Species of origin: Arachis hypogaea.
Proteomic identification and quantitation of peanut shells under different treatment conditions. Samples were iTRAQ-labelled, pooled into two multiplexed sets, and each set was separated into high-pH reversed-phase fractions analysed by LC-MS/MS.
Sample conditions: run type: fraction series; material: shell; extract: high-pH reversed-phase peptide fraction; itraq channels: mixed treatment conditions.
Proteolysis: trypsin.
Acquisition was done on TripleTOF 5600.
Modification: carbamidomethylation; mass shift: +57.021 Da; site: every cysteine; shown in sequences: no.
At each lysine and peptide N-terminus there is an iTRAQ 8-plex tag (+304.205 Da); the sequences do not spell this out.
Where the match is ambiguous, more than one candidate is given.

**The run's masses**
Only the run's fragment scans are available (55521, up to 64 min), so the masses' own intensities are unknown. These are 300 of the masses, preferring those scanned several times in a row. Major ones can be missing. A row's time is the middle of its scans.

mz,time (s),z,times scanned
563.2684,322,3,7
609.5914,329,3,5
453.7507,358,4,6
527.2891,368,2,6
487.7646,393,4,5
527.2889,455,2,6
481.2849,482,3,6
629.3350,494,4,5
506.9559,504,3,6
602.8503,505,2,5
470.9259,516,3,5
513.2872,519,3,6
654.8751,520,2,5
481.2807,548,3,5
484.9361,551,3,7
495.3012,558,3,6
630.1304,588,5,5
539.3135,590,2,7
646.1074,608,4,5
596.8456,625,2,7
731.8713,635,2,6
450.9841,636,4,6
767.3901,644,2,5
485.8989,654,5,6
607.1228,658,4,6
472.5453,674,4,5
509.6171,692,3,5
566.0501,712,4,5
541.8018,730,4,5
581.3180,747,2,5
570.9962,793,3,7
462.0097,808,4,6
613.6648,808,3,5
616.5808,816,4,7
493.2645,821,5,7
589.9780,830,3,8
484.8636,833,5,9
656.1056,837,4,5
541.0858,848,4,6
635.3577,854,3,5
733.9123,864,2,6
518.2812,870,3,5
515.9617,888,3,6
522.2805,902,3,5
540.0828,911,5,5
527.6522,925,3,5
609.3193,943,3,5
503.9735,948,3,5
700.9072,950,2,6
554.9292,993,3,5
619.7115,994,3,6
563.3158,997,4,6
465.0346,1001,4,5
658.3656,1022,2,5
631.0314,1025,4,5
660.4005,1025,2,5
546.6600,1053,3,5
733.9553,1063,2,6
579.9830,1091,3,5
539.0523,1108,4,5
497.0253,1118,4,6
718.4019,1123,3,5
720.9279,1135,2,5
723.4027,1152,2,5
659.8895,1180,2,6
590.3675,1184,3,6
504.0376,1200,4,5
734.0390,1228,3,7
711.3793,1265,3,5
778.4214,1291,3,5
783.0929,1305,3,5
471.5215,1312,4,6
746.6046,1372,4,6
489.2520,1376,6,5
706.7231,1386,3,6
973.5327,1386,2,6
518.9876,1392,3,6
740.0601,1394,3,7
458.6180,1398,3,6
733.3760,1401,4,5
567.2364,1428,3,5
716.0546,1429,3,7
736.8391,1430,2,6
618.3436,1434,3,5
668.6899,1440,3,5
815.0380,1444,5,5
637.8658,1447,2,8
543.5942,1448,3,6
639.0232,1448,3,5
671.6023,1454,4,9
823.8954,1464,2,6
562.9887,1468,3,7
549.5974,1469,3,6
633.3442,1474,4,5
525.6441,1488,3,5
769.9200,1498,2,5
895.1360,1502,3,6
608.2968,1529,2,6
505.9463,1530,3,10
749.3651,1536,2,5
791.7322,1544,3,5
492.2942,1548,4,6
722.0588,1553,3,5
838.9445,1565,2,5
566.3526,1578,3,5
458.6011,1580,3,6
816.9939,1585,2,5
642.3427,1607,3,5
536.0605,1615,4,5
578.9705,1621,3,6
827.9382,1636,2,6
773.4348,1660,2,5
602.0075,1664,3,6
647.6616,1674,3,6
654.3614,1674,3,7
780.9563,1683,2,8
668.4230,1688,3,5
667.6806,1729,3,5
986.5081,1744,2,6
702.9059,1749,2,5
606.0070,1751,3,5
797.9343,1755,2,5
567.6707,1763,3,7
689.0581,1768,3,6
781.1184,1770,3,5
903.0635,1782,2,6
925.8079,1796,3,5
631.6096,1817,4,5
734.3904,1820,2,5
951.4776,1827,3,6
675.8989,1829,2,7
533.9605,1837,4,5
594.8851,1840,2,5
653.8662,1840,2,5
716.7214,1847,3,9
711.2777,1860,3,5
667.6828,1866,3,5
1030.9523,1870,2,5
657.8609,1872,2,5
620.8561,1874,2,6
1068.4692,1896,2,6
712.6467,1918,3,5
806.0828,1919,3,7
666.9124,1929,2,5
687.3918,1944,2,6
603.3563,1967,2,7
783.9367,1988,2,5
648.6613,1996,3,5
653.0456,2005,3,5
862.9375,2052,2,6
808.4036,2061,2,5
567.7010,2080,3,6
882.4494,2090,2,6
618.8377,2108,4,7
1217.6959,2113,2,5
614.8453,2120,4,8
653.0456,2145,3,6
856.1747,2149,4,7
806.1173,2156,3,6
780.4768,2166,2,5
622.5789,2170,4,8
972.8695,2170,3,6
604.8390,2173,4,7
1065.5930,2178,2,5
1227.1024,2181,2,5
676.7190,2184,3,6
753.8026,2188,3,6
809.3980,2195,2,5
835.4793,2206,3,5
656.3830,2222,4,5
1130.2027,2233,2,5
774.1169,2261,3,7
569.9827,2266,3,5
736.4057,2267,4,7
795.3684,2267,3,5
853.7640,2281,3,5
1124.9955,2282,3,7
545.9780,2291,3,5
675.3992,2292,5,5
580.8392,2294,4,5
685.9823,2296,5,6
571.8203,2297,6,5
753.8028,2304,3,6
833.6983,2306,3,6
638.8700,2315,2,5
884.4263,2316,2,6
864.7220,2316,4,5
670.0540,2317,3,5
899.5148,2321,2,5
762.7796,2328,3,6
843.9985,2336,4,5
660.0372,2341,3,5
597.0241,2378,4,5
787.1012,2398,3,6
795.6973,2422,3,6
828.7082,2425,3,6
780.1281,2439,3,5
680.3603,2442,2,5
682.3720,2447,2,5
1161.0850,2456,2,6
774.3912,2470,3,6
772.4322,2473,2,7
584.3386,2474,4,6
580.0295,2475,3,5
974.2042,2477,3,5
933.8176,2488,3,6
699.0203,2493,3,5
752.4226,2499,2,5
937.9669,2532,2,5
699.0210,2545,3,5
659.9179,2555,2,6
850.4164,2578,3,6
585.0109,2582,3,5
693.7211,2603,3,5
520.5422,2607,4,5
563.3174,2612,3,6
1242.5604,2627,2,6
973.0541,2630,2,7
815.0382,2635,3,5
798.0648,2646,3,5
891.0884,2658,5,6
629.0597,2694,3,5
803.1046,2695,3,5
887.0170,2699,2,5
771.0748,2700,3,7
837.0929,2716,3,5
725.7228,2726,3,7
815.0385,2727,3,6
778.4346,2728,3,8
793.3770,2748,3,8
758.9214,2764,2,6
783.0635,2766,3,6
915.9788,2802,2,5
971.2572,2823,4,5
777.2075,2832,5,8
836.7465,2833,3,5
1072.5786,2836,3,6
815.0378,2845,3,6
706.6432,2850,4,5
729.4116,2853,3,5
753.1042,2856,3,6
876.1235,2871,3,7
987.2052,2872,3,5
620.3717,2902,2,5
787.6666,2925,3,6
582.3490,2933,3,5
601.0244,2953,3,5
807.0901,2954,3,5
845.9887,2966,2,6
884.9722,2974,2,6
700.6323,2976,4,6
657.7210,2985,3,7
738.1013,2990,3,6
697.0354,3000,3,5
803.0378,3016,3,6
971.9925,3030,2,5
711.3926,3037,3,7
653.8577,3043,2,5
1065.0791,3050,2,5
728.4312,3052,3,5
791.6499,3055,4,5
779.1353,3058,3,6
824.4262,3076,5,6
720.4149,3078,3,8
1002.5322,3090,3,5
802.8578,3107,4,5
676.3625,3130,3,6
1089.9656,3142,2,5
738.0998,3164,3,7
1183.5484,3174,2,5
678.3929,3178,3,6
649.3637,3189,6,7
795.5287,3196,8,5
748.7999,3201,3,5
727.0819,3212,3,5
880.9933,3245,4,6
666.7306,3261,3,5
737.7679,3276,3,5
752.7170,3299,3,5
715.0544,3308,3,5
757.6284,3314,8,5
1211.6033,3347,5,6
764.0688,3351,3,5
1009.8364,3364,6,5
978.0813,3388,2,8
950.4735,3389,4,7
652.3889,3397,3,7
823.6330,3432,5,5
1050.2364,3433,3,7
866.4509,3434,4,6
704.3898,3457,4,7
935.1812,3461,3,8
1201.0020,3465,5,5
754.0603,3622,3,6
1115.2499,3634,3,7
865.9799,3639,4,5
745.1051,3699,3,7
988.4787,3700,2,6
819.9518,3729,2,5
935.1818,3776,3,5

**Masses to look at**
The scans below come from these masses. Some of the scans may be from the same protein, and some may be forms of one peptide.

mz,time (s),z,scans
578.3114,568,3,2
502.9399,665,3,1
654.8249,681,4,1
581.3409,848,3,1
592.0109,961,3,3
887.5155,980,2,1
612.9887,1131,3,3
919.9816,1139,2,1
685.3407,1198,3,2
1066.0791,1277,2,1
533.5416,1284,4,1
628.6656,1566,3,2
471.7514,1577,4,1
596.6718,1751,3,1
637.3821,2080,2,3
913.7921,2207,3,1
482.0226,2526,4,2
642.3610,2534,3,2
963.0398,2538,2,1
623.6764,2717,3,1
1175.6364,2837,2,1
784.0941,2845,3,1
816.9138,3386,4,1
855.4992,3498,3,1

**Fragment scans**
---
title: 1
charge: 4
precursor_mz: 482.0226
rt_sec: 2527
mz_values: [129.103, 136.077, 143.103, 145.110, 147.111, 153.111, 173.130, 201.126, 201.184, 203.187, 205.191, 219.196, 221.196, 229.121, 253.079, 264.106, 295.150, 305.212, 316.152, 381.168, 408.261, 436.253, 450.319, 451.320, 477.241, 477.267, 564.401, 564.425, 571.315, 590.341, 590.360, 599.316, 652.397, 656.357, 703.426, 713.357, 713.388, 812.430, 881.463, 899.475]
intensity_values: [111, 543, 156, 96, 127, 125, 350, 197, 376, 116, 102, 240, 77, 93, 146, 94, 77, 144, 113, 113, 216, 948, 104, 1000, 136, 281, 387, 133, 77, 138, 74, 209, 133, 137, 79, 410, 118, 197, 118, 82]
Interpretation: MYGGVSLDSFLK
ID confidence: 0.99
Source protein: Histidinol dehydrogenase, chloroplastic (Ahy_A03g010450, A0A445DMC3)
Ion assignments: 136.08 immonium Y, 305.21 cleaved tag, 316.15 int. SLD, 408.26 a(1), 436.25 b(1), 451.32 y(1), 564.40 y(2), 571.32 a(2), 599.32 b(2), 713.36 b(4), 812.43 b(5), 881.46 b(6)-H2O, 899.48 b(6)

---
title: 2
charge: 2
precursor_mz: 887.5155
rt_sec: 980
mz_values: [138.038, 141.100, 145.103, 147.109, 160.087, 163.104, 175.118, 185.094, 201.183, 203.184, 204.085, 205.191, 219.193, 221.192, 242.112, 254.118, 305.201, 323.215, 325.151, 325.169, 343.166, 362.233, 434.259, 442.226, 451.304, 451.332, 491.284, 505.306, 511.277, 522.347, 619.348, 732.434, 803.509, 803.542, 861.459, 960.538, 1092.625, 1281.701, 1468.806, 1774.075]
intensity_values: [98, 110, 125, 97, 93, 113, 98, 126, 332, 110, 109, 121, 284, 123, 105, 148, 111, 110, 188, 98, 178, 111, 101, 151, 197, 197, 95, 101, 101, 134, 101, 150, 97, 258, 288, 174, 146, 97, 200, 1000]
Interpretation: GEQLEVVYTK
ID confidence: 0.90
Source protein: Mg-protoporphyrin IX chelatase (Ahy_A03g011472, A0A445DQT9)
Ion assignments: 362.23 b(1), 491.28 b(2), 619.35 b(3), 732.43 b(4), 861.46 b(5), 960.54 b(6)

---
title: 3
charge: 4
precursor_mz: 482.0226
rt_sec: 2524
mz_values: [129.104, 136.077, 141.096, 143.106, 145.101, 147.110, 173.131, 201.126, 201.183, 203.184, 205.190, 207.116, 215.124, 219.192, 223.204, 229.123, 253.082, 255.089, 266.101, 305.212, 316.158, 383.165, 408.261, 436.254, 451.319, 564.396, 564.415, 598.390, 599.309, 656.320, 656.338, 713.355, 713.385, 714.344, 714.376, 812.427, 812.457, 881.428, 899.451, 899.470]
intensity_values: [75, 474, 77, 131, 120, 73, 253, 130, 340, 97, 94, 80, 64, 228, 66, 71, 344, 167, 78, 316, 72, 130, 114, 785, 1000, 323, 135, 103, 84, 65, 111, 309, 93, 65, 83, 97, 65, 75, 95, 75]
Same precursor as scan 1 and at about the same time. The peaks in common include scan 1's b(1), b(2), b(4), b(5), y(1) and y(2).
Interpretation: MYGGVSLDSFLK
ID confidence: 0.99
Source protein: Histidinol dehydrogenase, chloroplastic (Ahy_A03g010450, A0A445DMC3)
Ion assignments: 136.08 immonium Y, 305.21 cleaved tag, 408.26 a(1), 436.25 b(1), 451.32 y(1), 564.40 y(2), 599.31 b(2), 656.34 b(3), 713.36 b(4), 812.43 b(5), 899.45 b(6)

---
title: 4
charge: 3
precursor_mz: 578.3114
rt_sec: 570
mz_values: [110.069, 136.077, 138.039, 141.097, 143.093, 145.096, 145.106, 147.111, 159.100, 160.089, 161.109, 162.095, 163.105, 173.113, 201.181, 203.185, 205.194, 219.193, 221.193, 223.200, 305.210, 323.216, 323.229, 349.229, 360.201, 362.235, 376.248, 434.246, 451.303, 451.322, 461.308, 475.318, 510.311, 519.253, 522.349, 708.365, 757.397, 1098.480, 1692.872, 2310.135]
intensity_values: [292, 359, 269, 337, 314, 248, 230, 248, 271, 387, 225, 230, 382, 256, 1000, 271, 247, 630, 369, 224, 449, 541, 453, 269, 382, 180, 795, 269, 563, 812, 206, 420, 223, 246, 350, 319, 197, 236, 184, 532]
Interpretation: AVCCTSDLAK
ID confidence: 0.99
Source protein: Transmembrane proteinA (DS421_19g647730, A0A6B9V5M9)
Ion assignments: 305.21 cleaved tag, 376.25 b(1), 451.32 y(1), 475.32 b(2), 522.35 y(2), 1098.48 b(7)

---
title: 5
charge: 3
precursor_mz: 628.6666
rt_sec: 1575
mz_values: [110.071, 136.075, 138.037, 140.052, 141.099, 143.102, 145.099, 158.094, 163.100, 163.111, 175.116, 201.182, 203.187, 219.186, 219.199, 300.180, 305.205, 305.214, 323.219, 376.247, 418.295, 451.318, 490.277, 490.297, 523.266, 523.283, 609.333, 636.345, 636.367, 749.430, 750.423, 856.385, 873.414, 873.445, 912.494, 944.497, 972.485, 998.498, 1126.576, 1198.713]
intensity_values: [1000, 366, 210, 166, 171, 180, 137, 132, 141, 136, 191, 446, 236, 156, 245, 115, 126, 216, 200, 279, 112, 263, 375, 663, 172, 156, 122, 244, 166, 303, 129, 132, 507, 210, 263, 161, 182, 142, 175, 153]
Interpretation: ANHMDVYLISGGFR
ID confidence: 0.99
Source protein: phosphoserine phosphatase (Ahy_B10g105265, A0A444X7N1)
Ion assignments: 110.07 immonium H, 136.08 immonium Y, 158.09 y(1)-NH3, 175.12 y(1), 305.21 cleaved tag, 376.25 b(1), 490.30 b(2), 523.27 y(5), 609.33 b(3)-H2O, 636.35 y(6), 749.43 y(7), 856.39 b(5)-NH3, 873.41 b(5), 912.49 y(8), 972.49 b(6), 1126.58 y(10)

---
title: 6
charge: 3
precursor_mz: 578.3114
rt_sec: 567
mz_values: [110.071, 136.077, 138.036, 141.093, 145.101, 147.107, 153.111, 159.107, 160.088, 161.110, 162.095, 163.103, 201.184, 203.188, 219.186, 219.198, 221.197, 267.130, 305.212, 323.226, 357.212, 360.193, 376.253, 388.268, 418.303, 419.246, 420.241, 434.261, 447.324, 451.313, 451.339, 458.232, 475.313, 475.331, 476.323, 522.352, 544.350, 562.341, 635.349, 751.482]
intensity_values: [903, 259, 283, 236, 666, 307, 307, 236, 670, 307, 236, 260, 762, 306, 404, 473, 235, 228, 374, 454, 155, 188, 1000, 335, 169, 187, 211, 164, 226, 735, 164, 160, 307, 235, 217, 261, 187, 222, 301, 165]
The same precursor as scan 4 and at about the same time. Shared peaks include scan 4's b(1), b(2), y(1) and y(2).
Interpretation: AVCCTSDLAK
ID confidence: 0.99
Source protein: Transmembrane proteinA (DS421_19g647730, A0A6B9V5M9)
Ion assignments: 305.21 cleaved tag, 376.25 b(1), 419.25 y(5)++, 447.32 a(2), 451.31 y(1), 475.31 b(2), 522.35 y(2), 635.35 b(3)

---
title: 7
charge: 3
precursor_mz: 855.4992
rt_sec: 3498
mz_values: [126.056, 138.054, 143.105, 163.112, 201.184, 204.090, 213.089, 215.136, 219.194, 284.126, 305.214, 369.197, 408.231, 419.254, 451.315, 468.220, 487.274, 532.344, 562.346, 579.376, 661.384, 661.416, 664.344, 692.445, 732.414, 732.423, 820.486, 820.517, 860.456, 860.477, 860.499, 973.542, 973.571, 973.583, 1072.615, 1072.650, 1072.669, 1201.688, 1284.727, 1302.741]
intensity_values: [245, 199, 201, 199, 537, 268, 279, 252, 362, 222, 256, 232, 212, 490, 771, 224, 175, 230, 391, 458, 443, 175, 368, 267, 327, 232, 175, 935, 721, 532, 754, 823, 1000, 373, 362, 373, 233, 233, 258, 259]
Interpretation: NLEAQLVETLSEIGALQK
ID confidence: 0.99
Source protein: WEB family protein (Ahy_A01g004563, A0A445EWH1)
Ion assignments: 305.21 cleaved tag, 419.25 b(1), 451.32 y(1), 532.34 b(2), 562.35 y(2)-NH3, 579.38 y(2), 661.38 b(3), 732.42 b(4), 820.52 y(5), 860.48 b(5), 973.57 b(6), 1072.62 b(7), 1201.69 b(8), 1284.73 b(9)-H2O, 1302.74 b(9)

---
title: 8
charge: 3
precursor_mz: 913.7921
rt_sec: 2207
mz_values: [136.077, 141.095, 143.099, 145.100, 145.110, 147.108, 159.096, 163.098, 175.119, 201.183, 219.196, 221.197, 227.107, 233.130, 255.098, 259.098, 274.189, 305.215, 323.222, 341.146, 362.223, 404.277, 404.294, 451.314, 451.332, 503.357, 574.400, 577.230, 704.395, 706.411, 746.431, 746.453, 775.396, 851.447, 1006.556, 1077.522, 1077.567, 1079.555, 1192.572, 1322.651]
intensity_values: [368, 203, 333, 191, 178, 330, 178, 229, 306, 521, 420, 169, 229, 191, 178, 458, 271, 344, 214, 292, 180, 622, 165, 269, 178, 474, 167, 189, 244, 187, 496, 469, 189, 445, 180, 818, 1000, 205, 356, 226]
Interpretation: VVAGDPYNSDPQDPEFMGIEVR
ID confidence: 0.90
Source protein: Mg-protoporphyrin IX chelatase (Ahy_A03g011472, A0A445DQT9)
Ion assignments: 136.08 immonium Y, 175.12 y(1), 274.19 y(2), 305.22 cleaved tag, 341.15 int. DPQ, 404.28 b(1), 503.36 b(2), 577.23 int. PYNSD, 746.43 b(5), 851.45 y(7), 1006.56 b(7), 1077.52 y(9), 1192.57 y(10), 1322.65 b(10)

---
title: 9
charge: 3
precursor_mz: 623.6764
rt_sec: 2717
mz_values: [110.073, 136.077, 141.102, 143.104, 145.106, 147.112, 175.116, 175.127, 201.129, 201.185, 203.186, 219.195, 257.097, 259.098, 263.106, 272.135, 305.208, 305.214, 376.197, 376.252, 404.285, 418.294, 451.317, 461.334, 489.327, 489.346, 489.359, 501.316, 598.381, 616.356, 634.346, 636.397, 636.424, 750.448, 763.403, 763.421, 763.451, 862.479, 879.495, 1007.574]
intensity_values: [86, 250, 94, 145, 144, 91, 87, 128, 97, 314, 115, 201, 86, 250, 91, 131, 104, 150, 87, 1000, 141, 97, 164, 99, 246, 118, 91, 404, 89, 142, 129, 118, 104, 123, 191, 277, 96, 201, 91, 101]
Interpretation: AIFNEQVFDLVNR
ID confidence: 0.99
Source protein: Mediator of RNA polymerase II transcription subunit (Ahy_B09g095605, A0A444XFL9)
Ion assignments: 175.12 y(1), 272.14 y(2)-NH3, 305.21 cleaved tag, 376.25 b(1), 461.33 a(2), 489.33 b(2), 501.32 y(4), 636.40 b(3), 750.45 b(4), 763.40 y(6), 862.48 y(7), 879.50 b(5)

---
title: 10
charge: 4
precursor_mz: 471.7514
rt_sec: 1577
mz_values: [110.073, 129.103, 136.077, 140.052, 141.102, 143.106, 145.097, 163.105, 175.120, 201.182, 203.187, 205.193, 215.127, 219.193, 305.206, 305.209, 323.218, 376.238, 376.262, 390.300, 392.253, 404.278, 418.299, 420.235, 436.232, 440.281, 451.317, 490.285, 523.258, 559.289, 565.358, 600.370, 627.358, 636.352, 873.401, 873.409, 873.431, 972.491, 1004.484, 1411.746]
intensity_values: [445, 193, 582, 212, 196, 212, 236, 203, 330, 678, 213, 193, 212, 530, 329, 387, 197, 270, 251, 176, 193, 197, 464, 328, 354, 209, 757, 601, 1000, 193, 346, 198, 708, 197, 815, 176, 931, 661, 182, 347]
Same neutral mass as scan 5, in a different charge state and at about the same time. The peaks in common include that scan's b(2), b(5), b(6), y(1), y(5) and y(6).
Interpretation: ANHMDVYLISGGFR
ID confidence: 0.99
Source protein: phosphoserine phosphatase (Ahy_B10g105265, A0A444X7N1)
Ion assignments: 110.07 immonium H, 136.08 immonium Y, 175.12 y(1), 436.23 y(4), 490.29 b(2), 523.26 y(5), 627.36 b(3), 636.35 y(6), 873.41 b(5), 972.49 b(6)

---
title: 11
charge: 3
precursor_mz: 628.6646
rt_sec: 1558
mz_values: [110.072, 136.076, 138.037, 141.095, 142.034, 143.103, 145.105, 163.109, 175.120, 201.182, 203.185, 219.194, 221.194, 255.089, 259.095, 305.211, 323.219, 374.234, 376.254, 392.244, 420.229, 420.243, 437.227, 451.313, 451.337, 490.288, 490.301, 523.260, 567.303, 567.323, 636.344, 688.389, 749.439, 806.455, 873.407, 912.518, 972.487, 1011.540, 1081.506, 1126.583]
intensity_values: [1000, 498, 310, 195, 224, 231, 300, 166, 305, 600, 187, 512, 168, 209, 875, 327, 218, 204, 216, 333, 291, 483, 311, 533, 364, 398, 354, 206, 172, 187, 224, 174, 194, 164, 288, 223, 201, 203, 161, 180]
Same neutral mass as scan 10, in a different charge state and at about the same time. Shared peaks include that scan's b(2), b(5), b(6), y(1), y(5) and y(6).
Interpretation: ANHMDVYLISGGFR
ID confidence: 0.99
Source protein: phosphoserine phosphatase (Ahy_B10g105265, A0A444X7N1)
Ion assignments: 110.07 immonium H, 136.08 immonium Y, 175.12 y(1), 305.21 cleaved tag, 376.25 b(1), 490.29 b(2), 523.26 y(5), 636.34 y(6), 749.44 y(7), 873.41 b(5), 972.49 b(6), 1126.58 y(10)

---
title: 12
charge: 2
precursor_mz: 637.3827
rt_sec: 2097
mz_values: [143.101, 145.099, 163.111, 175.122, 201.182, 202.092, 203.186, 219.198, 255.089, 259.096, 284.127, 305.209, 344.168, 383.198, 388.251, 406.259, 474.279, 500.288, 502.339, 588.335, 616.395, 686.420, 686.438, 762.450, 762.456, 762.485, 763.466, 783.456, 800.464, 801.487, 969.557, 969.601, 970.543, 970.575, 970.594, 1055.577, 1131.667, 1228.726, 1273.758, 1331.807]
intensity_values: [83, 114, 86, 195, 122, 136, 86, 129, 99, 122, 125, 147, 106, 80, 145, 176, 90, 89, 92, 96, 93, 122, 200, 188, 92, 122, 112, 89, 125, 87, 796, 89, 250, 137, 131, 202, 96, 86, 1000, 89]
Interpretation: PADVLLWR
ID confidence: 0.60
Ion assignments: 175.12 y(1), 344.17 y(2)-NH3, 474.28 y(3), 588.34 b(3), 686.44 y(5), 783.46 y(6)-H2O, 1273.76 prec

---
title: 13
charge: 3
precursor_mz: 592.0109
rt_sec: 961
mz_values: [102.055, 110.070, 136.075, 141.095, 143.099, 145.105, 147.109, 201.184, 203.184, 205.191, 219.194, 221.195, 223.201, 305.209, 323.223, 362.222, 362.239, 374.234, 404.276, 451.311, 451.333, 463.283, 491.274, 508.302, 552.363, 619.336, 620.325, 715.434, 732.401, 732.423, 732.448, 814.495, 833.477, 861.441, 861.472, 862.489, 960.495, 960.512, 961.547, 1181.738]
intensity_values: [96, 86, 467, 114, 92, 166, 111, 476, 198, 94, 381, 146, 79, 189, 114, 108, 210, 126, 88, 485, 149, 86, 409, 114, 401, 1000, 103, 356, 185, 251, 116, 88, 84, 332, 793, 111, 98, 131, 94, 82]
Same neutral mass as scan 2, at another charge and at about the same time. The peaks in common include that scan's b(1), b(2), b(3), b(4) and b(5).
Interpretation: GEQLEVVYTK
ID confidence: 0.99
Source protein: Mg-protoporphyrin IX chelatase (Ahy_A03g011472, A0A445DQT9)
Ion assignments: 102.06 immonium E, 136.08 immonium Y, 362.24 b(1), 451.31 y(1), 463.28 a(2), 491.27 b(2), 552.36 y(2), 619.34 b(3), 715.43 y(3), 732.42 b(4), 814.50 y(4), 861.47 b(5), 960.51 b(6)

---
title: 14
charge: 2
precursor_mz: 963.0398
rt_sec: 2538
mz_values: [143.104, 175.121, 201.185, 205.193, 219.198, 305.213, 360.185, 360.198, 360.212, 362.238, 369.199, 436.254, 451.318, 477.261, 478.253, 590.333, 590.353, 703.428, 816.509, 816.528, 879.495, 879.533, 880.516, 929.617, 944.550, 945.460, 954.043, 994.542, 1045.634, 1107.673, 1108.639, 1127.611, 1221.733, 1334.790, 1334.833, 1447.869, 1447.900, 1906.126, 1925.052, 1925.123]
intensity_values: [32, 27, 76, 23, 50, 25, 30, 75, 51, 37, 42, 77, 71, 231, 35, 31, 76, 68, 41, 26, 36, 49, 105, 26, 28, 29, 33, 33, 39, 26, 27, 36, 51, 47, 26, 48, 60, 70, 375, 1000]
Interpretation: MYGGVSLDSFLK
ID confidence: 0.60
Source protein: Histidinol dehydrogenase, chloroplastic (Ahy_A03g010450, A0A445DMC3), if the peptide is right
Ion assignments: 305.21 cleaved tag, 436.25 b(1), 451.32 y(1), 954.04 prec-H2O++, 994.54 b(7)-H2O

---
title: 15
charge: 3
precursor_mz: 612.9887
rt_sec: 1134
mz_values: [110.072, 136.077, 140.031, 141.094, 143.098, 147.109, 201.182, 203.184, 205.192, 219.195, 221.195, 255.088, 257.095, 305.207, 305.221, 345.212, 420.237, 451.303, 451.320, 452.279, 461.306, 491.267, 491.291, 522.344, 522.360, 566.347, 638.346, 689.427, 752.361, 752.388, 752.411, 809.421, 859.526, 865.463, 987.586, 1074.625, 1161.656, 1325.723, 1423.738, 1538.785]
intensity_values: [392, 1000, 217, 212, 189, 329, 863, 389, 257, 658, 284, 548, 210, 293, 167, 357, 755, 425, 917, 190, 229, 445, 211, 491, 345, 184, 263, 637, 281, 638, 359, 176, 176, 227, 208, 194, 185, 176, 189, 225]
Interpretation: DAFNLYDQDK
ID confidence: 0.99
Source protein: EF-hand domain-containing protein (Ahy_A03g010740, A0A445DNC5)
Ion assignments: 136.08 immonium Y, 420.24 b(1), 451.32 y(1), 491.27 b(2), 566.35 y(2), 638.35 b(3), 752.39 b(4), 809.42 y(4), 865.46 b(5)

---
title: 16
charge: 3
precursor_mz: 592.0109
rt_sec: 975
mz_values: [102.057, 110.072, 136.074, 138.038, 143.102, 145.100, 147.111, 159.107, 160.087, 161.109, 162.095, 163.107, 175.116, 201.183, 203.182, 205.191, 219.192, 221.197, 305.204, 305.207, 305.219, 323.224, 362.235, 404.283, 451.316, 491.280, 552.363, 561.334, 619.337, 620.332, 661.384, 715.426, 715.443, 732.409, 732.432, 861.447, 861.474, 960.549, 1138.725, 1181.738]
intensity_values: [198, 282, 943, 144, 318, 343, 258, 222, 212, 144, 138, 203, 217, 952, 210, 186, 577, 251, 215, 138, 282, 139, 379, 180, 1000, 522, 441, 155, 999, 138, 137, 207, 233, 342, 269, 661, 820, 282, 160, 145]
The same precursor as scan 13 and at about the same time. Shared peaks include scan 13's b(1), b(2), b(3), b(4), b(5), y(1), y(2) and y(3).
Interpretation: GEQLEVVYTK
ID confidence: 0.99
Source protein: Mg-protoporphyrin IX chelatase (Ahy_A03g011472, A0A445DQT9)
Ion assignments: 102.06 immonium E, 136.07 immonium Y, 362.24 b(1), 451.32 y(1), 491.28 b(2), 552.36 y(2), 619.34 b(3), 715.43 y(3), 732.41 b(4), 861.47 b(5), 960.55 b(6)

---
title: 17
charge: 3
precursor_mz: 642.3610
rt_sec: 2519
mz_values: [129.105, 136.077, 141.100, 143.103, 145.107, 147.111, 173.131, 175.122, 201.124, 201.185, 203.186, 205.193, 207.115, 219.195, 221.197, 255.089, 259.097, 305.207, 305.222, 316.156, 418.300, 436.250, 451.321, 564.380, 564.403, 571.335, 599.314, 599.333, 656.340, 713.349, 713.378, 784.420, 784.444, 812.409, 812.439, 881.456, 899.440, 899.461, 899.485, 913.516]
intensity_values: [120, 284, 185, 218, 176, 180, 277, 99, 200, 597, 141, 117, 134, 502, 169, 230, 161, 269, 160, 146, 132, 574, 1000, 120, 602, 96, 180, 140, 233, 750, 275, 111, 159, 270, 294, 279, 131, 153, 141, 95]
Same neutral mass as scan 1, in a different charge state and at about the same time. The peaks in common include scan 1's b(1), b(2), b(4), b(5), b(6), y(1) and y(2).
Interpretation: MYGGVSLDSFLK
ID confidence: 0.99
Source protein: Histidinol dehydrogenase, chloroplastic (Ahy_A03g010450, A0A445DMC3)
Ion assignments: 136.08 immonium Y, 201.12 int. SL, 436.25 b(1), 451.32 y(1), 564.40 y(2), 599.31 b(2), 656.34 b(3), 713.35 b(4), 812.44 b(5), 881.46 b(6)-H2O, 899.46 b(6), 913.52 y(5)

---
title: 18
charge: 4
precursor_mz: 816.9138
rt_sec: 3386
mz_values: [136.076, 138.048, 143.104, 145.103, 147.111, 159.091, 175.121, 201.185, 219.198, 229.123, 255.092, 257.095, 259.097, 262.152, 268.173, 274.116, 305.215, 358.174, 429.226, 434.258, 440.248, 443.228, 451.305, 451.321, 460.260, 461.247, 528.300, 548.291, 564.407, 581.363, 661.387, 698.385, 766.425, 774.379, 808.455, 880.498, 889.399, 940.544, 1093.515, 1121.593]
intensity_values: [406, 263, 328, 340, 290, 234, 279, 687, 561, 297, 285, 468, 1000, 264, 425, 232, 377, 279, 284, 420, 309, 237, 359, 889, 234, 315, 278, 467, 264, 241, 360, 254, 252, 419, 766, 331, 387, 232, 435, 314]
Interpretation: ENIFANQLLFGSSGEFLGFDANEPTSR
ID confidence: 0.90
Source protein: phosphoserine phosphatase (Ahy_B10g105265, A0A444X7N1)
Ion assignments: 175.12 y(1), 262.15 y(2), 305.22 cleaved tag, 434.26 b(1), 443.23 y(4)-NH3, 460.26 y(4), 661.39 b(3), 774.38 y(7), 808.46 b(4), 889.40 y(8), 1121.59 b(7)

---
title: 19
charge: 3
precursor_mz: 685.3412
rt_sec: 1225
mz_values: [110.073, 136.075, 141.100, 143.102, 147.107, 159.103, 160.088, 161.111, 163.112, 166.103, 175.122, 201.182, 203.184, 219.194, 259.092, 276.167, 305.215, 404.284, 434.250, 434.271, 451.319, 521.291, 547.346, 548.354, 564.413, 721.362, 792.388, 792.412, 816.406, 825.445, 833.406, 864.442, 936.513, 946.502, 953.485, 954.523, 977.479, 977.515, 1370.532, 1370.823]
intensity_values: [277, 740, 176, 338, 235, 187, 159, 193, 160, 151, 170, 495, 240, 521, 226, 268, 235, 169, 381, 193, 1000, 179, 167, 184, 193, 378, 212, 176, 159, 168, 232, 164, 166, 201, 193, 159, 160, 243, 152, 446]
Interpretation: TDAEAANMIQSNIDTR
ID confidence: 0.99
Source protein: Isocitrate lyase (Ahy_B03g067096, A0A445A5U3)
Ion assignments: 175.12 y(1), 276.17 y(2), 305.22 cleaved tag, 521.29 b(2), 721.36 b(4), 792.41 b(5), 833.41 y(7), 946.50 y(8), 977.48 b(7)

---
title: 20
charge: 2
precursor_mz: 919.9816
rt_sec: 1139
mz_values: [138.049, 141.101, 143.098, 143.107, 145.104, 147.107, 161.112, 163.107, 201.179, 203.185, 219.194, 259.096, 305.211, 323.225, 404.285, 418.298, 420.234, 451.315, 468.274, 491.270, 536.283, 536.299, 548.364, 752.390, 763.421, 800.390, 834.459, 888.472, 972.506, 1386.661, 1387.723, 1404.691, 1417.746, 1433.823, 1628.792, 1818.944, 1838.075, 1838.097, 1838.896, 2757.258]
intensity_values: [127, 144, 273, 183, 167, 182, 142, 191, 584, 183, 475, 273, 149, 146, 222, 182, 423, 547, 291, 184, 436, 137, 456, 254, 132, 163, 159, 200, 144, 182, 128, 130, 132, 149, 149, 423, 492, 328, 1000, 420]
Interpretation: DAFNLYDQDK selected as M+2
ID confidence: 0.98
Source protein: EF-hand domain-containing protein (Ahy_A03g010740, A0A445DNC5)
Ion assignments: 305.21 cleaved tag, 420.23 b(1), 451.32 y(1), 491.27 b(2), 752.39 b(4), 972.51 y(5), 1386.66 b(9), 1417.75 y(9)

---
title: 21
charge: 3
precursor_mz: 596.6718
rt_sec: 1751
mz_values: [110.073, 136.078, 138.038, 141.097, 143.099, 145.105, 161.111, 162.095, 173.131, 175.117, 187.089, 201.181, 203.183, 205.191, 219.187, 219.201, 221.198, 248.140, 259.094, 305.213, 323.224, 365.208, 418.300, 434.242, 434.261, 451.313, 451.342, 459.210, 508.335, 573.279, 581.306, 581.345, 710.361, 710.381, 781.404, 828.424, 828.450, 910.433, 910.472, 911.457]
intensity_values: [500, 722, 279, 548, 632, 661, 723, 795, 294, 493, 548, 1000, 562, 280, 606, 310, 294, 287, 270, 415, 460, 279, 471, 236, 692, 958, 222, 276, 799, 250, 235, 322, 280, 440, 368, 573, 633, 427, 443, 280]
Interpretation: EFEAEVASLGK
ID confidence: 0.99
Source protein: Protein kinase domain-containing protein (Ahy_B02g061362, A0A445AKR3)
Ion assignments: 305.21 cleaved tag, 434.26 b(1), 451.31 y(1), 508.34 y(2), 710.36 b(3), 781.40 b(4), 910.43 b(5)

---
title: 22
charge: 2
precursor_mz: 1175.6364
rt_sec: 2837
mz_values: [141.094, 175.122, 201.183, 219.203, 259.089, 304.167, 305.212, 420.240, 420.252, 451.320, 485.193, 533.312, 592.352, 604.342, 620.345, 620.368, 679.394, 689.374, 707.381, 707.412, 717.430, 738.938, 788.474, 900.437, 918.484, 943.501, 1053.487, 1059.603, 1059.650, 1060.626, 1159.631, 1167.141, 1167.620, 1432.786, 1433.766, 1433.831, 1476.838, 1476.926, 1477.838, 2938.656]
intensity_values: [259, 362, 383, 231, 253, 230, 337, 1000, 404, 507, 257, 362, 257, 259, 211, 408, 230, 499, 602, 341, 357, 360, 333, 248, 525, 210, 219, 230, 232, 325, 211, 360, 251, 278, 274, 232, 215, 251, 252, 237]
Interpretation: DLSSPNPFEASLALQTLSR
ID confidence: 0.99
Source protein: AP-3 complex subunit delta (Ahy_A03g014230, A0A445DX80)
Ion assignments: 175.12 y(1), 305.21 cleaved tag, 420.24 b(1), 592.35 a(3), 604.34 y(5), 620.35 b(3), 679.39 a(4), 689.37 b(4)-H2O, 707.38 b(4), 717.43 y(6), 788.47 y(7), 918.48 b(6), 1059.60 y(10), 1167.14 prec-NH3++, 1432.79 y(13)

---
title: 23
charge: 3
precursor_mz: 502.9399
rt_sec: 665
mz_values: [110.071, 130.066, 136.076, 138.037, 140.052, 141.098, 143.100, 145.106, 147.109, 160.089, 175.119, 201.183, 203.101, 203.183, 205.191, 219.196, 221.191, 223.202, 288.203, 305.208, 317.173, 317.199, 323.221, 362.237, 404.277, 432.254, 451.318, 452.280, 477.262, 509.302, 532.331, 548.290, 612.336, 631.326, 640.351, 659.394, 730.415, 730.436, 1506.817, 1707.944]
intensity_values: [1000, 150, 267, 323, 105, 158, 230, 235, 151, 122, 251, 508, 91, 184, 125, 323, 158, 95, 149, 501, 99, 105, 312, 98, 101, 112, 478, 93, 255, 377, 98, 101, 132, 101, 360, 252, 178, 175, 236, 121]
Interpretation: FGMHAQVGTVR
ID confidence: 0.90
Source protein: Mg-protoporphyrin IX chelatase (Ahy_A03g011472, A0A445DQT9)
Ion assignments: 110.07 immonium H, 175.12 y(1), 432.25 y(4), 452.28 b(1), 509.30 b(2), 640.35 b(3), 659.39 y(6), 730.42 y(7), 1506.82 prec

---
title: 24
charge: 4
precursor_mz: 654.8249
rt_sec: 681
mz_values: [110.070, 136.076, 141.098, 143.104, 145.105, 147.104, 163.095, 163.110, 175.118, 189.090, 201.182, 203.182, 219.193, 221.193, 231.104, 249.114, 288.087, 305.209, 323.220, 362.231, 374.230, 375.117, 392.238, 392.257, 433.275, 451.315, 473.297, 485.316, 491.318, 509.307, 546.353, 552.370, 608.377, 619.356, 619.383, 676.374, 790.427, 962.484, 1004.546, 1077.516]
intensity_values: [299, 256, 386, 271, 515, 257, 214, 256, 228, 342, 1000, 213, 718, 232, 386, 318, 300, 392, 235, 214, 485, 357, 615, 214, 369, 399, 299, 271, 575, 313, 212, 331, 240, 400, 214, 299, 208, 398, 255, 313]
Interpretation: SVQGNN[Deamidated]GISN[Deamidated]GDLEEDKTE
ID confidence: 0.30
Source protein: Transmembrane proteinA (DS421_19g647730, A0A6B9V5M9), if the peptide is right
Ion assignments: 392.24 b(1), 473.30 b(2)-H2O, 491.32 b(2), 619.38 b(3), 790.43 b(5), 962.48 b(7)

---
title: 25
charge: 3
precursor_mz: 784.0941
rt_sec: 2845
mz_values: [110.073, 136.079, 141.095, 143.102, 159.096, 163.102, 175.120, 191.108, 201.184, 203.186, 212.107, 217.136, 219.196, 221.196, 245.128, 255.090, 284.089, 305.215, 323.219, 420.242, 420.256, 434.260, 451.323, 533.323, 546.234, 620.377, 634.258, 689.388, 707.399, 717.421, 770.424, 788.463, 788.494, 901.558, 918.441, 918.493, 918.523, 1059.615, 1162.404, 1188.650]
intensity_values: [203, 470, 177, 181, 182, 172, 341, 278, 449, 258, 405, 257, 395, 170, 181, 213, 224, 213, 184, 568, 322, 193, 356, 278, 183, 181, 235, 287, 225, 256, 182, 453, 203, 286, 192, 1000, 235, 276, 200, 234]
The same neutral mass as scan 22, at another charge and at about the same time. Shared peaks include scan 22's b(1), b(6), y(1), y(6), y(7) and y(10).
Interpretation: DLSSPNPFEASLALQTLSR
ID confidence: 0.99
Source protein: AP-3 complex subunit delta (Ahy_A03g014230, A0A445DX80)
Ion assignments: 175.12 y(1), 245.13 y(2)-NH3, 305.22 cleaved tag, 420.24 b(1), 533.32 b(2), 689.39 b(4)-H2O, 707.40 b(4), 717.42 y(6), 788.46 y(7), 901.56 y(8), 918.49 b(6), 1059.62 y(10), 1188.65 y(11)

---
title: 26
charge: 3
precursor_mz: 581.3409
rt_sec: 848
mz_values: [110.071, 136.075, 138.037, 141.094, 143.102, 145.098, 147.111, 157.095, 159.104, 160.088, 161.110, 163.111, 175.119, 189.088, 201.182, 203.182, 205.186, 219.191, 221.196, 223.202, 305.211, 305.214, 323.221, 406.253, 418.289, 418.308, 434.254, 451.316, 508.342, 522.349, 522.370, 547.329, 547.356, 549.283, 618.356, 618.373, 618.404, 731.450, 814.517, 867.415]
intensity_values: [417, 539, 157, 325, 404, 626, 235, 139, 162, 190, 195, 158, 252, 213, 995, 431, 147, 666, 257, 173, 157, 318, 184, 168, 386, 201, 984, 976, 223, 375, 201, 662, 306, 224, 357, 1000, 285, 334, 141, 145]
Interpretation: ELAITATDTAK
ID confidence: 0.99
Source protein: a variant or close relative of WEB family protein (Ahy_A01g004563, A0A445EWH1)
Ion assignments: 305.21 cleaved tag, 406.25 a(1), 434.25 b(1), 451.32 y(1), 522.35 y(2), 547.33 b(2), 618.37 b(3), 731.45 b(4)

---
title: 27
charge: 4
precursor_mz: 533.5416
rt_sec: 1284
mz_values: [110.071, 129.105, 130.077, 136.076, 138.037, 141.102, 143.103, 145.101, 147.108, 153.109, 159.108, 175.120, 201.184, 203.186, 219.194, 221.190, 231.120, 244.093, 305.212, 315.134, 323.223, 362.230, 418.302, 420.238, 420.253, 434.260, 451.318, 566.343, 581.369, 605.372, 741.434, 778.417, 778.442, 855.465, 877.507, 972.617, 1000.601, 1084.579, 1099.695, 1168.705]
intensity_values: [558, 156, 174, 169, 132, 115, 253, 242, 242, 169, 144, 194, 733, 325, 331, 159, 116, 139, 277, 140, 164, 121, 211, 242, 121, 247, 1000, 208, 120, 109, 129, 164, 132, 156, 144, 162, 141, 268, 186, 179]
Interpretation: TSVEGVFAAGDVQDK
ID confidence: 0.90
Source protein: Thioredoxin reductase (Ahy_Scaffold1g107240, A0A444WV29)
Ion assignments: 305.21 cleaved tag, 451.32 y(1), 566.34 y(2), 778.42 b(5), 877.51 b(6)

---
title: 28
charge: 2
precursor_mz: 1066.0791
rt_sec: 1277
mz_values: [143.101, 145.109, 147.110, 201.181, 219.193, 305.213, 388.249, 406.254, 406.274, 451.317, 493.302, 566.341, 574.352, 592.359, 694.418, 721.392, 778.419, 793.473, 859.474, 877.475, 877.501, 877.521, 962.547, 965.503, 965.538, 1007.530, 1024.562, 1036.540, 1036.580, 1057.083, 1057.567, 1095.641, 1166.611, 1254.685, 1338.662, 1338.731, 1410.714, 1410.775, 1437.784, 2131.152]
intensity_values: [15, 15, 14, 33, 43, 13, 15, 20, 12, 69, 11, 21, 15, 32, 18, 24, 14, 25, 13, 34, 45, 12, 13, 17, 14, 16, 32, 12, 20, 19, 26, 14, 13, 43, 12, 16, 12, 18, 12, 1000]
Same neutral mass as scan 27, at another charge and at about the same time. Recurring here: scan 27's b(5), b(6), y(1) and y(2).
Interpretation: TSVEGVFAAGDVQDK
ID confidence: 0.99
Source protein: Thioredoxin reductase (Ahy_Scaffold1g107240, A0A444WV29)
Ion assignments: 305.21 cleaved tag, 406.25 b(1), 451.32 y(1), 493.30 b(2), 566.34 y(2), 574.35 b(3)-H2O, 592.36 b(3), 721.39 b(4), 778.42 b(5), 793.47 y(4), 859.47 b(6)-H2O, 877.50 b(6), 965.50 y(6), 1024.56 b(7), 1036.54 y(7), 1057.08 prec-H2O++, 1057.57 prec-NH3++, 1254.69 y(9), 1338.66 b(11), 1410.78 y(11), 2131.15 prec

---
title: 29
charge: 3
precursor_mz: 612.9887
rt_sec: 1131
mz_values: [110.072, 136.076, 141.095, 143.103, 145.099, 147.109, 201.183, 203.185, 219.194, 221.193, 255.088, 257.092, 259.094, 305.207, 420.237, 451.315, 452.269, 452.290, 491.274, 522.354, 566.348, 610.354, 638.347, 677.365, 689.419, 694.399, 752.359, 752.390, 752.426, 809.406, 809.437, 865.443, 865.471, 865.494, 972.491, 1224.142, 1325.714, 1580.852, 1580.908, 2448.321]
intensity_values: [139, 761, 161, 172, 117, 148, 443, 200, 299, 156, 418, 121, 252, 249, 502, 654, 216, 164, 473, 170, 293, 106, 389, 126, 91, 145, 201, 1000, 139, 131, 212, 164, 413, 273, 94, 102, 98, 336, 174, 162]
Same precursor as scan 15 and at about the same time. Shared peaks include that scan's b(1), b(2), b(3), b(4), b(5), y(1), y(2) and y(4).
Interpretation: DAFNLYDQDK
ID confidence: 0.99
Source protein: EF-hand domain-containing protein (Ahy_A03g010740, A0A445DNC5)
Ion assignments: 136.08 immonium Y, 420.24 b(1), 451.32 y(1), 491.27 b(2), 566.35 y(2), 610.35 a(3), 638.35 b(3), 677.37 y(3)-NH3, 694.40 y(3), 752.39 b(4), 809.44 y(4), 865.47 b(5), 972.49 y(5)

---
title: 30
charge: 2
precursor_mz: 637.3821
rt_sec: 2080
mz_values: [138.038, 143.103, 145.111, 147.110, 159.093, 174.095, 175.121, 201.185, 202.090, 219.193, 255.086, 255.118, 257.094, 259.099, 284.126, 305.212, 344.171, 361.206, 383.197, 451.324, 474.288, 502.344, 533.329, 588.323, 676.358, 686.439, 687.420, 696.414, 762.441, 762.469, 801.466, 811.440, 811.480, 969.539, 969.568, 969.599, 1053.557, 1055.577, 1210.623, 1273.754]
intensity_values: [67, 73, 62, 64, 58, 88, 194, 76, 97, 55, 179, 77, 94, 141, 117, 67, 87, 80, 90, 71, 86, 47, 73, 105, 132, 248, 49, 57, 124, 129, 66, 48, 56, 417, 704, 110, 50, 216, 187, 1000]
Interpretation: PADVLLWR
ID confidence: 0.65
Ion assignments: 159.09 immonium W, 175.12 y(1), 305.21 cleaved tag, 344.17 y(2)-NH3, 361.21 y(2), 474.29 y(3), 588.32 b(3), 686.44 y(5), 801.47 y(6)

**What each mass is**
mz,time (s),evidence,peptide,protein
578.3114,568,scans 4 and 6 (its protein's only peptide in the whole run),AVCCTSDLAK,Transmembrane proteinA (A0A6B9V5M9) (rests on one peptide)
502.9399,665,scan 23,FGMHAQVGTVR,Mg-protoporphyrin IX chelatase (A0A445DQT9)
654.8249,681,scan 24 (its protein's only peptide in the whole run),SVQGNN[Deamidated]GISN[Deamidated]GDLEEDKTE (only a guess),"Transmembrane proteinA (A0A6B9V5M9), if the peptide is right (rests on one peptide)"
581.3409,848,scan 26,ELAITATDTAK,a variant or close relative of WEB family protein (A0A445EWH1)
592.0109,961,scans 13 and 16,GEQLEVVYTK,Mg-protoporphyrin IX chelatase (A0A445DQT9)
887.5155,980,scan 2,GEQLEVVYTK,Mg-protoporphyrin IX chelatase (A0A445DQT9)
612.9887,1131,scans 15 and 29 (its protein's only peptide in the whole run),DAFNLYDQDK,EF-hand domain-containing protein (A0A445DNC5) (rests on one peptide)
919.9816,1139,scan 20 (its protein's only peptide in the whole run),DAFNLYDQDK selected as M+2,EF-hand domain-containing protein (A0A445DNC5) (rests on one peptide)
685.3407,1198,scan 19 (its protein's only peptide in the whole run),TDAEAANMIQSNIDTR,Isocitrate lyase (A0A445A5U3) (rests on one peptide)
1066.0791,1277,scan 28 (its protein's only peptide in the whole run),TSVEGVFAAGDVQDK,Thioredoxin reductase (A0A444WV29) (rests on one peptide)
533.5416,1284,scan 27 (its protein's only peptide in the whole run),TSVEGVFAAGDVQDK,Thioredoxin reductase (A0A444WV29) (rests on one peptide)
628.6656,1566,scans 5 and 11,ANHMDVYLISGGFR,phosphoserine phosphatase (A0A444X7N1)
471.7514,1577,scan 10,ANHMDVYLISGGFR,phosphoserine phosphatase (A0A444X7N1)
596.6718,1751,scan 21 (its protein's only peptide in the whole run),EFEAEVASLGK,Protein kinase domain-containing protein (A0A445AKR3) (rests on one peptide)
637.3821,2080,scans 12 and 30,PADVLLWR (uncertain),-
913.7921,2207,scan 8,VVAGDPYNSDPQDPEFMGIEVR,Mg-protoporphyrin IX chelatase (A0A445DQT9)
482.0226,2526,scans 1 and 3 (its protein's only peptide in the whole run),MYGGVSLDSFLK,"Histidinol dehydrogenase, chloroplastic (A0A445DMC3) (rests on one peptide)"
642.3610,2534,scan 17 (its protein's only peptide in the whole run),MYGGVSLDSFLK,"Histidinol dehydrogenase, chloroplastic (A0A445DMC3) (rests on one peptide)"
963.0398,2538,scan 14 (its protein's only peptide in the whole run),MYGGVSLDSFLK (uncertain),"Histidinol dehydrogenase, chloroplastic (A0A445DMC3), if the peptide is right (rests on one peptide)"
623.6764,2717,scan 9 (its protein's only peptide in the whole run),AIFNEQVFDLVNR,Mediator of RNA polymerase II transcription subunit (A0A444XFL9) (rests on one peptide)
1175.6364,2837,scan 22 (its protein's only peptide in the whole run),DLSSPNPFEASLALQTLSR,AP-3 complex subunit delta (A0A445DX80) (rests on one peptide)
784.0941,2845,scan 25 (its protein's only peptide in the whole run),DLSSPNPFEASLALQTLSR,AP-3 complex subunit delta (A0A445DX80) (rests on one peptide)
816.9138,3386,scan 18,ENIFANQLLFGSSGEFLGFDANEPTSR,phosphoserine phosphatase (A0A444X7N1)
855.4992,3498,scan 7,NLEAQLVETLSEIGALQK,WEB family protein (A0A445EWH1)

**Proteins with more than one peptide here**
- Scans 2, 8, 13, 16 and 23: 3 peptides of Mg-protoporphyrin IX chelatase (Ahy_A03g011472, A0A445DQT9). These scans cover residues 495-516, 522-531 and 637-647 of its 778 residues.
- Scans 5, 10, 11 and 18: 2 peptides of phosphoserine phosphatase (Ahy_B10g105265, A0A444X7N1). These scans cover residues 205-218 and 233-259 of its 331 residues.
- Scans 7 and 26: 2 peptides of WEB family protein (Ahy_A01g004563, A0A445EWH1) or of its close relatives.